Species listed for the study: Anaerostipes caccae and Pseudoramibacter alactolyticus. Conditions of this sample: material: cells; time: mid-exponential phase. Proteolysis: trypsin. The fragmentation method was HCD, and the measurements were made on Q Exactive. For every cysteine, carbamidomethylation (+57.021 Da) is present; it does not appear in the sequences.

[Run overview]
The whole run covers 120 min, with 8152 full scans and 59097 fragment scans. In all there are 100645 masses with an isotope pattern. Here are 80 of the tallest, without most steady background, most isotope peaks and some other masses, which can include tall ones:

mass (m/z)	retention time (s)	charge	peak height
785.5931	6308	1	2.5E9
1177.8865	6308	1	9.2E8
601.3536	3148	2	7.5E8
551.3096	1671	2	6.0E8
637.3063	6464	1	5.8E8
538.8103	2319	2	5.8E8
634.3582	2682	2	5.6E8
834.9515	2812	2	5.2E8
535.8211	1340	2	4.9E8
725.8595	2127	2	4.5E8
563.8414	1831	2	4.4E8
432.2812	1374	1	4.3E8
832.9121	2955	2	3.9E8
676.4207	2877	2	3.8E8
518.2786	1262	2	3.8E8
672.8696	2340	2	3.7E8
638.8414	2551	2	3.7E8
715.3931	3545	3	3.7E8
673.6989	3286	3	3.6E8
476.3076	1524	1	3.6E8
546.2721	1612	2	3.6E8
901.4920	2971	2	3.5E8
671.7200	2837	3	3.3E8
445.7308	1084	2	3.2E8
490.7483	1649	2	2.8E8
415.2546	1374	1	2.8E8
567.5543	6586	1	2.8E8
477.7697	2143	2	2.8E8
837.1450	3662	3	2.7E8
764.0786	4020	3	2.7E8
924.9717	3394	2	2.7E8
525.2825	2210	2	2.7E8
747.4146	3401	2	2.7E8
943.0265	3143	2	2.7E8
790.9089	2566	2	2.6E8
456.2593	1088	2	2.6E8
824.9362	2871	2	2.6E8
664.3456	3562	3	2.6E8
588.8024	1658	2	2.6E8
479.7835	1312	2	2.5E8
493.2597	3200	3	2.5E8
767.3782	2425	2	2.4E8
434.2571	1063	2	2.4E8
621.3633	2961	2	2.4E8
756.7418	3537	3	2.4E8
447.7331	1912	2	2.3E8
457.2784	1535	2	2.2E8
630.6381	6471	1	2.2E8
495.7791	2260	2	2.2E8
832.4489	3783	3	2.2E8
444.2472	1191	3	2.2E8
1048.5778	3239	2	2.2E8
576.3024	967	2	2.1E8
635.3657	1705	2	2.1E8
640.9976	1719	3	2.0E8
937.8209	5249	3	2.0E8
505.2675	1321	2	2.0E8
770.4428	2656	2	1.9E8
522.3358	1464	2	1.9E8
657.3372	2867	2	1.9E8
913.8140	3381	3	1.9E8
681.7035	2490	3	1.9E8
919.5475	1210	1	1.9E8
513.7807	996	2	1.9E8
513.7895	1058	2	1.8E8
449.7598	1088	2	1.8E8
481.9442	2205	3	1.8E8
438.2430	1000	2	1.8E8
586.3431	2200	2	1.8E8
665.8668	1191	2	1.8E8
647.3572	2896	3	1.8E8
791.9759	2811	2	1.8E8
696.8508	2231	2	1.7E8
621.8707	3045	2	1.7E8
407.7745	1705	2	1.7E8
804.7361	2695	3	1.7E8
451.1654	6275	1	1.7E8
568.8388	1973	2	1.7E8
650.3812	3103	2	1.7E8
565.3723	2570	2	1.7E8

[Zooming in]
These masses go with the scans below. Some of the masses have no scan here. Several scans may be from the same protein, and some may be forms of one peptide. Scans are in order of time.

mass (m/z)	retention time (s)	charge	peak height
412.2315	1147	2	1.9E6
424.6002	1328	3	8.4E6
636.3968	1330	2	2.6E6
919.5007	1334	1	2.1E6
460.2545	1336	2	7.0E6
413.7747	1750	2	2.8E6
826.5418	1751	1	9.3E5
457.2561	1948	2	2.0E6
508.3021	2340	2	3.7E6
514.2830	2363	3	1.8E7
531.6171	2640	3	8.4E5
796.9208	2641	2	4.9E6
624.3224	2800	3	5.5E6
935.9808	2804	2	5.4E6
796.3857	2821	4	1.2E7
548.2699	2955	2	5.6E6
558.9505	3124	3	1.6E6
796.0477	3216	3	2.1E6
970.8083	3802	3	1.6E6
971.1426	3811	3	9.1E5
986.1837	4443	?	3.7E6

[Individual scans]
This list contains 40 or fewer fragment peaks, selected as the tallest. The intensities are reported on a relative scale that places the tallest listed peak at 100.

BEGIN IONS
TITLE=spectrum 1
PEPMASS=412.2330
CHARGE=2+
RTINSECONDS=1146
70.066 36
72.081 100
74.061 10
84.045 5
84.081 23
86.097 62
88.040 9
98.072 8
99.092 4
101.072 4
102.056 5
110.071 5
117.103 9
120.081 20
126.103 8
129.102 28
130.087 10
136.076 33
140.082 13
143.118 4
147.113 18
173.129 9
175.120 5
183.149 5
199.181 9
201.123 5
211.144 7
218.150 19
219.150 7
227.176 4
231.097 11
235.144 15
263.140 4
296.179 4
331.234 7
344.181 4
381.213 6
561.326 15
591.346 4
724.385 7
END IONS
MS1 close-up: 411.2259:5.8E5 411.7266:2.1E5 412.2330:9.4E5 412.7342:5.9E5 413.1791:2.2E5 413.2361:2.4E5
Fragment ions: {"147.113": "y1 +K", "218.150": "y2 +A", "331.234": "y3 +L", "561.326": "y5 +ET", "724.385": "y6 +Y", "263.140": "b2 +VY", "129.102": "y1-H2O", "130.087": "y1-NH3", "201.123": "y2-NH3", "235.144": "a2", "231.097": "int ET", "344.181": "int ETL", "72.081": "immonium V", "74.061": "immonium T", "84.045": "immonium E-H2O", "84.081": "immonium K-NH3", "86.097": "immonium L/I", "102.056": "immonium E", "136.076": "immonium Y"}
Shortlist:
* VYETLAK (98%)

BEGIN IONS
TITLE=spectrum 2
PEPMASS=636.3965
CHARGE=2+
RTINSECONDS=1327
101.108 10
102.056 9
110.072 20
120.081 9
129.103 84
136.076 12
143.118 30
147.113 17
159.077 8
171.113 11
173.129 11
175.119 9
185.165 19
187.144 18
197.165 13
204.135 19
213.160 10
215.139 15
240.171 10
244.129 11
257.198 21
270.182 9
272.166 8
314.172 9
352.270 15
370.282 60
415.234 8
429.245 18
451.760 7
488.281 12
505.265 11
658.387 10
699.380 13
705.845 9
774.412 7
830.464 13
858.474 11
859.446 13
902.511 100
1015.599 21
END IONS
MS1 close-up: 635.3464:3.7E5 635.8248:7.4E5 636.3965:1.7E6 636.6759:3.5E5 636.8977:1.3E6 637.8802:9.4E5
Fragment ions: {"147.113": "y1 +K", "204.135": "y2 +G", "488.281": "y5 +GQV", "658.387": "y7 +GI", "902.511": "y9 +PF", "451.760": "y9 2+", "1015.599": "y10 +I", "257.198": "b2 +KK", "370.282": "b3 +I", "129.103": "y1-H2O", "240.171": "b2-NH3", "352.270": "b3-H2O", "101.108": "a1", "143.118": "int GI-CO", "171.113": "int GI", "415.234": "int IPFG", "120.081": "immonium F"}
Shortlist:
* KKIPFGIGQVGK (99%)

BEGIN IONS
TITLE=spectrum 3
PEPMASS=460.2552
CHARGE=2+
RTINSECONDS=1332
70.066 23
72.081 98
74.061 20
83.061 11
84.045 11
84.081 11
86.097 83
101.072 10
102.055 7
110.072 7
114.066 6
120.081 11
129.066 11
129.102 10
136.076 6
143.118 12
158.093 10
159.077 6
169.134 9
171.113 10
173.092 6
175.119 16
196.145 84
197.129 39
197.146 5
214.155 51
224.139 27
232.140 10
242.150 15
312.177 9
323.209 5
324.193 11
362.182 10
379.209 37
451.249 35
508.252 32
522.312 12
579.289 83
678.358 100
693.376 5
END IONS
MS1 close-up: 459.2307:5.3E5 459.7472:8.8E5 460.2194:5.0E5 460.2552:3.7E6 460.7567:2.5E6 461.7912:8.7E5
Fragment ions: {"175.119": "y1 +R", "232.140": "y2 +G", "379.209": "y3 +F", "508.252": "y4 +E", "579.289": "y5 +A", "678.358": "y6 +V", "242.150": "b2 +QI", "158.093": "y1-NH3", "362.182": "y3-NH3", "224.139": "b2-H2O", "323.209": "b3-H2O", "324.193": "b3-NH3", "101.072": "a1", "214.155": "a2", "451.249": "prec-H2O 2+", "143.118": "int VA-CO", "171.113": "int VA", "72.081": "immonium V", "84.045": "immonium E-H2O", "86.097": "immonium L/I", "102.055": "immonium E", "120.081": "immonium F"}
Shortlist:
* QIVAEFGR (99%)

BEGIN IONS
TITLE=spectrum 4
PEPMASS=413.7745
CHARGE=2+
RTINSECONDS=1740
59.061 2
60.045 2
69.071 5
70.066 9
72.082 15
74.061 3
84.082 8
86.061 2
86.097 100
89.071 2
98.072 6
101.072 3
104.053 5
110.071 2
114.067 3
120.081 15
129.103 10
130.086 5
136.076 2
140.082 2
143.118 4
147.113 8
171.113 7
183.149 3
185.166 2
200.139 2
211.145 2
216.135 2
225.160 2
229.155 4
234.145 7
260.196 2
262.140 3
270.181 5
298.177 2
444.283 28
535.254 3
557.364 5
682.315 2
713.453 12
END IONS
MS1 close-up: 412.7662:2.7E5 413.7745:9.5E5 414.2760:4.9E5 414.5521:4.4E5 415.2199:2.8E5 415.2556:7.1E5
Fragment ions: {"147.113": "y1 +K", "234.145": "y2 +S", "444.283": "y4 +PL", "557.364": "y5 +L", "713.453": "y7 +GV", "171.113": "b2 +IG", "270.181": "b3 +V", "129.103": "y1-H2O", "130.086": "y1-NH3", "216.135": "y2-H2O", "143.118": "a2", "183.149": "int LP-CO", "211.145": "int LP", "298.177": "int PLS", "60.045": "immonium S", "70.066": "immonium P", "72.082": "immonium V", "84.082": "immonium K-NH3", "86.097": "immonium L/I"}
Shortlist:
* IGVLPLSK (99%)

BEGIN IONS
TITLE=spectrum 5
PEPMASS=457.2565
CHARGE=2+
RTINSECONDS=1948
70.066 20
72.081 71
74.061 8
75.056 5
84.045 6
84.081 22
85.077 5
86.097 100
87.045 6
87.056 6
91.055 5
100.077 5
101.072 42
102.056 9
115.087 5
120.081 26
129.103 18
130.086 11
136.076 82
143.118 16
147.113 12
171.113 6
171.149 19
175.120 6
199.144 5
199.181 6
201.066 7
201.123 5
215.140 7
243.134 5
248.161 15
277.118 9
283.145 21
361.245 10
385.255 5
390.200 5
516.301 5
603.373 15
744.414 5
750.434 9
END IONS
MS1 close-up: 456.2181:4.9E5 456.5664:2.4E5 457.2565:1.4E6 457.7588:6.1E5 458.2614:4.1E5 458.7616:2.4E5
Fragment ions: {"147.113": "y1 +K", "248.161": "y2 +T", "361.245": "y3 +L", "603.373": "y5 +EI", "750.434": "y6 +F", "129.103": "y1-H2O", "130.086": "y1-NH3", "283.145": "a2", "215.140": "int LT", "243.134": "int EI", "277.118": "int FE", "390.200": "int FEI", "74.061": "immonium T", "84.045": "immonium E-H2O", "84.081": "immonium K-NH3", "86.097": "immonium L/I", "102.056": "immonium E", "120.081": "immonium F", "136.076": "immonium Y"}
Shortlist:
* YFEILTK (99%)

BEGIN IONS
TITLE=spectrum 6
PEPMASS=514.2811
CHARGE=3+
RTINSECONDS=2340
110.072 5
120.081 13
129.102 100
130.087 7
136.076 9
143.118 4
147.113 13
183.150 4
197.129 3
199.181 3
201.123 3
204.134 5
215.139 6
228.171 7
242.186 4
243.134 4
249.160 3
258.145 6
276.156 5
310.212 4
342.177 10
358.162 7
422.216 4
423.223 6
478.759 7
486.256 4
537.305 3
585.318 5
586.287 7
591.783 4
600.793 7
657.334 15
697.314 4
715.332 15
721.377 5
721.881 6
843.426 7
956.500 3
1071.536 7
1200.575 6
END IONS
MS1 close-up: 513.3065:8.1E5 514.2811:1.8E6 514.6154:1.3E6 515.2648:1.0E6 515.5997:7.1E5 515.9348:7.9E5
Fragment ions: {"147.113": "y1 +K", "276.156": "y2 +E", "423.223": "y3 +F", "586.287": "y4 +Y", "715.332": "y5 +E", "358.162": "y5 2+", "843.426": "y6 +K", "422.216": "y6 2+", "956.500": "y7 +L", "478.759": "y7 2+", "1071.536": "y8 +D", "1200.575": "y9 +E", "600.793": "y9 2+", "657.334": "y10 2+ +I", "721.377": "y11 2+ +K", "228.171": "b2 +VK", "585.318": "b5 +IED", "129.102": "y1-H2O", "130.087": "y1-NH3", "258.145": "y2-H2O", "697.314": "y5-H2O", "591.783": "y9-H2O 2+", "215.139": "int IE-CO", "242.186": "int KI", "243.134": "int IE", "486.256": "int KIED", "120.081": "immonium F", "136.076": "immonium Y", "721.881": "y11 2+ M+1"}
Shortlist:
* VKIEDLKEYFEK (99%)

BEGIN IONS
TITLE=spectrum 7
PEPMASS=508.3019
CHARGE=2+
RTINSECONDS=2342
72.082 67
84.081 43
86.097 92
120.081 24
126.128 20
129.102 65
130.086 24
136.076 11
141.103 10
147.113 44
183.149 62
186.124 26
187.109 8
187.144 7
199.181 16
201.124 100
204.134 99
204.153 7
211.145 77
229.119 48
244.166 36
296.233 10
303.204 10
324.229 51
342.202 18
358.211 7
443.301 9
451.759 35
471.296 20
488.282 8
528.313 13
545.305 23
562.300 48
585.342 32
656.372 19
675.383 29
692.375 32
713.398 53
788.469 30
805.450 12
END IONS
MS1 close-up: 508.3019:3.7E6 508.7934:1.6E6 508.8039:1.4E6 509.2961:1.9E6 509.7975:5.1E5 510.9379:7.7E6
Compared with scan 2, the neutral mass is about 256.19 Da lighter. Shared peaks include scan 2's y1, y2, y5 and y9 2+.
Fragment ions: {"147.113": "y1 +K", "204.134": "y2 +G", "303.204": "y3 +V", "488.282": "y5 +GQ", "805.450": "y8 +FGI", "451.759": "y9 2+ +P", "211.145": "b2 +IP", "358.211": "b3 +F", "528.313": "b5 +GI", "585.342": "b6 +G", "713.398": "b7 +Q", "129.102": "y1-H2O", "130.086": "y1-NH3", "186.124": "y2-H2O", "187.109": "y2-NH3", "183.149": "a2", "72.082": "immonium V", "84.081": "immonium K-NH3", "86.097": "immonium L/I", "120.081": "immonium F"}
Shortlist:
* IPFGIGQVGK (95%)

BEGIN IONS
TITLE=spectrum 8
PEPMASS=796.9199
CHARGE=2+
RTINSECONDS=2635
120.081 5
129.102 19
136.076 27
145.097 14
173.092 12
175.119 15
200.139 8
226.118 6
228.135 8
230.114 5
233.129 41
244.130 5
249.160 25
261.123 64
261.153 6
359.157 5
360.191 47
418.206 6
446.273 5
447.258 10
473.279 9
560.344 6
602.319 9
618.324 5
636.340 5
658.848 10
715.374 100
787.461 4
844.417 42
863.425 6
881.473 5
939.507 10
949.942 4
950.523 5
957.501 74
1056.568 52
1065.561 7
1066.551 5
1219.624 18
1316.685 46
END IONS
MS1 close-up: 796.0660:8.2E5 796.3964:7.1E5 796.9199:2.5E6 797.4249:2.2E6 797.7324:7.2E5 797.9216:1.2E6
Fragment ions: {"175.119": "y1 +R", "418.206": "y4 +GAD", "618.324": "y6 +SL", "715.374": "y7 +P", "844.417": "y8 +E", "957.501": "y9 +I", "1056.568": "y10 +V", "1219.624": "y11 +Y", "1316.685": "y12 +P", "658.848": "y12 2+", "636.340": "b5", "249.160": "a2", "233.129": "int PY-CO", "261.123": "int PY", "360.191": "int PYV", "473.279": "int IPYV", "602.319": "int PYVIE", "136.076": "immonium Y"}
Shortlist:
* YIPYVIEPSLGADR (99%)

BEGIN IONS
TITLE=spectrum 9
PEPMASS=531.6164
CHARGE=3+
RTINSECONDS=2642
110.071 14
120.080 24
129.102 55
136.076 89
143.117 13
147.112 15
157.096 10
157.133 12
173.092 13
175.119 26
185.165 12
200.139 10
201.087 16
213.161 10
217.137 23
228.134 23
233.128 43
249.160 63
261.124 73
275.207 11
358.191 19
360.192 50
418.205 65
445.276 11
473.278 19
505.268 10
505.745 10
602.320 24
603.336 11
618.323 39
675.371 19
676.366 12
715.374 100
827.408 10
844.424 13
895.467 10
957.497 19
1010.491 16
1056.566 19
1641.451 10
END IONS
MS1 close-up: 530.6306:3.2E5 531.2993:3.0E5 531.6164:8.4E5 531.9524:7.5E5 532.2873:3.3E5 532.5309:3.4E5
The same neutral mass as scan 8, at another charge and at about the same time. Shared peaks include that scan's y1, y4, y6, y7, y8, y9 and y10.
Fragment ions: {"175.119": "y1 +R", "418.205": "y4 +GAD", "618.323": "y6 +SL", "715.374": "y7 +P", "358.191": "y7 2+", "844.424": "y8 +E", "957.497": "y9 +I", "1056.566": "y10 +V", "249.160": "a2", "185.165": "int VI-CO", "213.161": "int VI", "233.128": "int PY-CO", "261.124": "int PY", "360.192": "int PYV", "473.278": "int IPYV", "505.268": "int YVIE", "602.320": "int PYVIE", "136.076": "immonium Y"}
Shortlist:
* YIPYVIEPSLGADR (98%)

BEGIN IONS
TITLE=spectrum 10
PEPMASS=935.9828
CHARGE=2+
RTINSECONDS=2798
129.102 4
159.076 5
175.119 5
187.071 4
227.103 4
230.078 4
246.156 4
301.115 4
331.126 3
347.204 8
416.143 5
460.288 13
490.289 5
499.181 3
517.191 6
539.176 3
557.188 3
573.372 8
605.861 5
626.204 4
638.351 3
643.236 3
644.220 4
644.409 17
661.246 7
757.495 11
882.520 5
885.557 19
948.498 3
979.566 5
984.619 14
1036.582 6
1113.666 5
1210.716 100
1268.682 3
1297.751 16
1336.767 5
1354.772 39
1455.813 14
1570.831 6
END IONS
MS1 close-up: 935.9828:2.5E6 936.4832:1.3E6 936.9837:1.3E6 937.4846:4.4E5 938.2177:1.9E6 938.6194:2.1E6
Fragment ions: {"175.119": "y1 +R", "246.156": "y2 +A", "347.204": "y3 +T", "460.288": "y4 +L", "573.372": "y5 +I", "644.409": "y6 +A", "757.495": "y7 +I", "885.557": "y8 +Q", "984.619": "y9 +V", "1113.666": "y10 +E", "1210.716": "y11 +P", "605.861": "y11 2+", "1297.751": "y12 +S", "1354.772": "y13 +G", "1455.813": "y14 +T", "1570.831": "y15 +D", "187.071": "b2 +DA", "301.115": "b3 +N", "416.143": "b4 +D", "517.191": "b5 +T", "661.246": "b7 +GS", "1336.767": "y13-H2O", "499.181": "b5-H2O", "557.188": "b6-NH3", "643.236": "b7-H2O", "644.220": "b7-NH3", "159.076": "a2", "227.103": "int PE", "230.078": "int ND", "331.126": "int NDT", "638.351": "int PEVQIA"}
Shortlist:
* DANDTGSPEVQIAILTAR (99%)

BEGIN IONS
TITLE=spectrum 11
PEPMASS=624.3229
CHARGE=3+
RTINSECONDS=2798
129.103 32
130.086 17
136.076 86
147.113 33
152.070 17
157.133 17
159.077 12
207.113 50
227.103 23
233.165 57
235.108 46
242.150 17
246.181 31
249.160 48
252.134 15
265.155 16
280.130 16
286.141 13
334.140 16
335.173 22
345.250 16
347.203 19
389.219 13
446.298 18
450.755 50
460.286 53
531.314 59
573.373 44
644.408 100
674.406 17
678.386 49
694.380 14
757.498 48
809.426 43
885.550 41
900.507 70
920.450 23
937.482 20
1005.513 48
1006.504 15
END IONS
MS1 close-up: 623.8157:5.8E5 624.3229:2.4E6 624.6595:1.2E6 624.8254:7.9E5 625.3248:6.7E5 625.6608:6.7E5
Same neutral mass as scan 10, at another charge and at about the same time. Recurring here: that scan's y3, y4, y5, y6, y7 and y8.
Fragment ions: {"347.203": "y3 +TAR", "460.286": "y4 +L", "573.373": "y5 +I", "644.408": "y6 +A", "757.498": "y7 +I", "885.550": "y8 +Q", "159.077": "a2"}
Shortlist:
* DANDTGSPEVQIAILTAR (90%)

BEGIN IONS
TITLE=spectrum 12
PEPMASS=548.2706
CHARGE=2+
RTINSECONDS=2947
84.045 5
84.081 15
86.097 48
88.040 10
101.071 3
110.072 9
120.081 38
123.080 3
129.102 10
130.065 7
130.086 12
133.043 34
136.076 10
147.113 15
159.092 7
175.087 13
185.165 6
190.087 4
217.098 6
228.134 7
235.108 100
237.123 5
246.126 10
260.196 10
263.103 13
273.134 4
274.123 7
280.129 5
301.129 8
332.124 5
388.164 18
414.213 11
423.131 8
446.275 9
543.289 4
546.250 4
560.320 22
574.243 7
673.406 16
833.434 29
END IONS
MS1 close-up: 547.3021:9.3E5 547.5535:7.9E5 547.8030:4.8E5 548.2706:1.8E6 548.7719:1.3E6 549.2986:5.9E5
Fragment ions: {"147.113": "y1 +K", "260.196": "y2 +L", "446.275": "y3 +W", "560.320": "y4 +N", "673.406": "y5 +I", "833.434": "y6 +C", "263.103": "b2 +DF", "423.131": "b3 +C", "129.102": "y1-H2O", "130.086": "y1-NH3", "543.289": "y4-NH3", "88.040": "a1", "235.108": "a2", "228.134": "int IN", "246.126": "int CI-CO", "273.134": "int NW-CO", "274.123": "int CI", "301.129": "int NW", "388.164": "int CIN", "414.213": "int INW", "574.243": "int CINW", "84.081": "immonium K-NH3", "86.097": "immonium L/I", "120.081": "immonium F", "133.043": "immonium C(cam)", "159.092": "immonium W"}
Shortlist:
* DFCINWLK (99%)

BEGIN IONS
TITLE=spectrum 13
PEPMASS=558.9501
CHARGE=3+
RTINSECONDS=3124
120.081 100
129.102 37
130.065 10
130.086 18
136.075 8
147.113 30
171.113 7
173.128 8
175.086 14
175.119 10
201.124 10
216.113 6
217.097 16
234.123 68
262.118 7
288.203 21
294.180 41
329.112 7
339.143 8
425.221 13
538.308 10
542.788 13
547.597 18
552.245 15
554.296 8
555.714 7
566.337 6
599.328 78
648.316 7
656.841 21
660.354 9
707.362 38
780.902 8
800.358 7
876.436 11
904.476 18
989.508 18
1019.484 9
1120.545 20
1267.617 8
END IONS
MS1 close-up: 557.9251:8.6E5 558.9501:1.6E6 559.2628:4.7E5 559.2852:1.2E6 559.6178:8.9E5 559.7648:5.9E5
Fragment ions: {"147.113": "y1 +K", "294.180": "y2 +F", "425.221": "y3 +M", "538.308": "y4 +L", "542.788": "y8 2+", "599.328": "y9 2+ +I", "656.841": "y10 2+ +D", "707.362": "y11 2+ +T", "780.902": "y12 2+ +F", "262.118": "b2 +NF", "876.436": "b7", "129.102": "y1-H2O", "130.086": "y1-NH3", "648.316": "y10-NH3 2+", "234.123": "a2", "120.081": "immonium F"}
Shortlist:
* NFTDIREFNLMFK (99%)

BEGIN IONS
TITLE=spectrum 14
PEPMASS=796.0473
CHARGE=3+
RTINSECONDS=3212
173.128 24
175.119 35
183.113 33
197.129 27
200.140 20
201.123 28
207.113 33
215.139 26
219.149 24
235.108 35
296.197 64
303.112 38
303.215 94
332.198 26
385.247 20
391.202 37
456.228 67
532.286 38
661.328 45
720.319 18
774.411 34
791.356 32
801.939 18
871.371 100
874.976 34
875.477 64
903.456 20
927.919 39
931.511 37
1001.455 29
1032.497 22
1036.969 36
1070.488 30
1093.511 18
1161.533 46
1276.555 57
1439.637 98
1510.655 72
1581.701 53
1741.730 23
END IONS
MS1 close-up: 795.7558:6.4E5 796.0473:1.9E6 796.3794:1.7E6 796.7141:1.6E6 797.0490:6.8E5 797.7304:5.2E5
Fragment ions: {"175.119": "y1 +R", "303.215": "y2 +K", "532.286": "y5 +GGD", "661.328": "y6 +E", "774.411": "y7 +L", "903.456": "y8 +E", "1032.497": "y9 +E", "1161.533": "y10 +E", "1276.555": "y11 +D", "1439.637": "y12 +Y", "720.319": "y12 2+", "1510.655": "y13 +A", "1581.701": "y14 +A", "791.356": "y14 2+", "1741.730": "y15 +C", "871.371": "y15 2+", "927.919": "y16 2+ +L", "1001.455": "y17 2+ +F", "1036.969": "y18 2+ +A", "1093.511": "y19 2+ +L", "201.123": "b2 +VT", "385.247": "b4 +LA", "183.113": "b2-H2O", "296.197": "b3-H2O", "173.128": "a2", "197.129": "int TL-H2O", "207.113": "int AY-CO", "215.139": "int TL", "235.108": "int AY", "303.112": "int CAA", "332.198": "int LAF"}
Shortlist:
* VTLAFLCAAYDEEELEGGDKR (99%)

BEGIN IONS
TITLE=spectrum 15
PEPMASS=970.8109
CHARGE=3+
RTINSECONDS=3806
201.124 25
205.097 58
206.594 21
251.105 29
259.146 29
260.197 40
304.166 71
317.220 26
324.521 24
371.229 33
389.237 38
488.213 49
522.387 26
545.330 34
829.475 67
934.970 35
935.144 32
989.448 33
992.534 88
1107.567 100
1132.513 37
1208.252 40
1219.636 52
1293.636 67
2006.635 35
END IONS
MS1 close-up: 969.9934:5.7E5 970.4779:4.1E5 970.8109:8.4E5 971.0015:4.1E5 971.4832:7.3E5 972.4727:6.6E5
Fragment ions: {"260.197": "y2 +LK", "389.237": "y3 +E", "545.330": "y5 +GV", "829.475": "y8 +GNL", "992.534": "y9 +Y", "1107.567": "y10 +D", "1293.636": "y11 +W", "205.097": "b2 +GF", "304.166": "b3 +V", "371.229": "y3-H2O", "251.105": "int YS"}
Shortlist:
* GFVYSGSEIYGGLANTWDYGNLGVELK picked at isotope +1 (90%)

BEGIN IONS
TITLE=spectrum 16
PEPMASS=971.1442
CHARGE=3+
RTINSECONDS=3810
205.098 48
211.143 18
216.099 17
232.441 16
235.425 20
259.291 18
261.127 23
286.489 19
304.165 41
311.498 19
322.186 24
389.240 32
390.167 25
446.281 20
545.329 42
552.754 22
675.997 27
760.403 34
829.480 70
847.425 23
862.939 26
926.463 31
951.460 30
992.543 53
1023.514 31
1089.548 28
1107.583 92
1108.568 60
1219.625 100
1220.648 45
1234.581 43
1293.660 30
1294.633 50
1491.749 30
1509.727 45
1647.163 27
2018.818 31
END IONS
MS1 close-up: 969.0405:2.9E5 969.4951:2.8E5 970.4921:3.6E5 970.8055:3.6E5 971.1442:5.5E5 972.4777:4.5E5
Fragment ions: {"389.240": "y3 +ELK", "545.329": "y5 +GV", "829.480": "y8 +GNL", "992.543": "y9 +Y", "1107.583": "y10 +D", "1293.660": "y11 +W", "951.460": "y26 3+", "205.098": "b2 +GF", "304.165": "b3 +V", "1089.548": "y10-H2O", "1294.633": "y24-H2O 2+"}
Shortlist:
* GFVYSGSEIYGGLANTWDYGNLGVELK picked at isotope +2 (50%)
* GFVYSGSEIYGGLAN[+0.9840]TWDYGNLGVELK picked at isotope +1 (35%)

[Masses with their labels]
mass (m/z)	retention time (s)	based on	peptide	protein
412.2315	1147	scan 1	VYETLAK	glyS
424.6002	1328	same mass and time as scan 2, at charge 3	KKIPFGIGQVGK	glyS
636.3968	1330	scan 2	KKIPFGIGQVGK	glyS
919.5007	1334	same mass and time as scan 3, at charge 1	QIVAEFGR	rpsO
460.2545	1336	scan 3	QIVAEFGR	rpsO
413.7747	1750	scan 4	IGVLPLSK	glyS
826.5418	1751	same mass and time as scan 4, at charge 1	IGVLPLSK	glyS
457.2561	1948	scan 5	YFEILTK	pepD
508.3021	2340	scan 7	IPFGIGQVGK	glyS
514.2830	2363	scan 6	VKIEDLKEYFEK	glyS
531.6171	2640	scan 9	YIPYVIEPSLGADR	glyS
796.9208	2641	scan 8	YIPYVIEPSLGADR	glyS
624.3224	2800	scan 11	DANDTGSPEVQIAILTAR	rpsO
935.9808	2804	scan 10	DANDTGSPEVQIAILTAR	rpsO
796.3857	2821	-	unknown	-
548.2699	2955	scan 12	DFCINWLK	glyS
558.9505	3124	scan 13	NFTDIREFNLMFK	glyS
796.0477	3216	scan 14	VTLAFLCAAYDEEELEGGDKR	glyS
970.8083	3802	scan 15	GFVYSGSEIYGGLANTWDYGNLGVELK picked at isotope +1	glyS
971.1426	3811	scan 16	GFVYSGSEIYGGLANTWDYGNLGVELK picked at isotope +2 (uncertain)	glyS
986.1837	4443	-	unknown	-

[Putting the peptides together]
- Scans 1, 2, 4, 6, 7, 8, 9, 12, 13, 14, 15 and 16: 10 peptides of Glycine--tRNA ligase (glyS, B0MGI0, Anaerostipes caccae). These scans cover residues 16-42, 145-157, 193-204, 245-252, 325-359, 373-380, 389-395 and 448-459 of its 463 residues.
- Scans 3, 10 and 11: 2 peptides of Small ribosomal subunit protein uS15 (rpsO, B0M9S5, Anaerostipes caccae). These scans cover residues 9-34 of its 88 residues.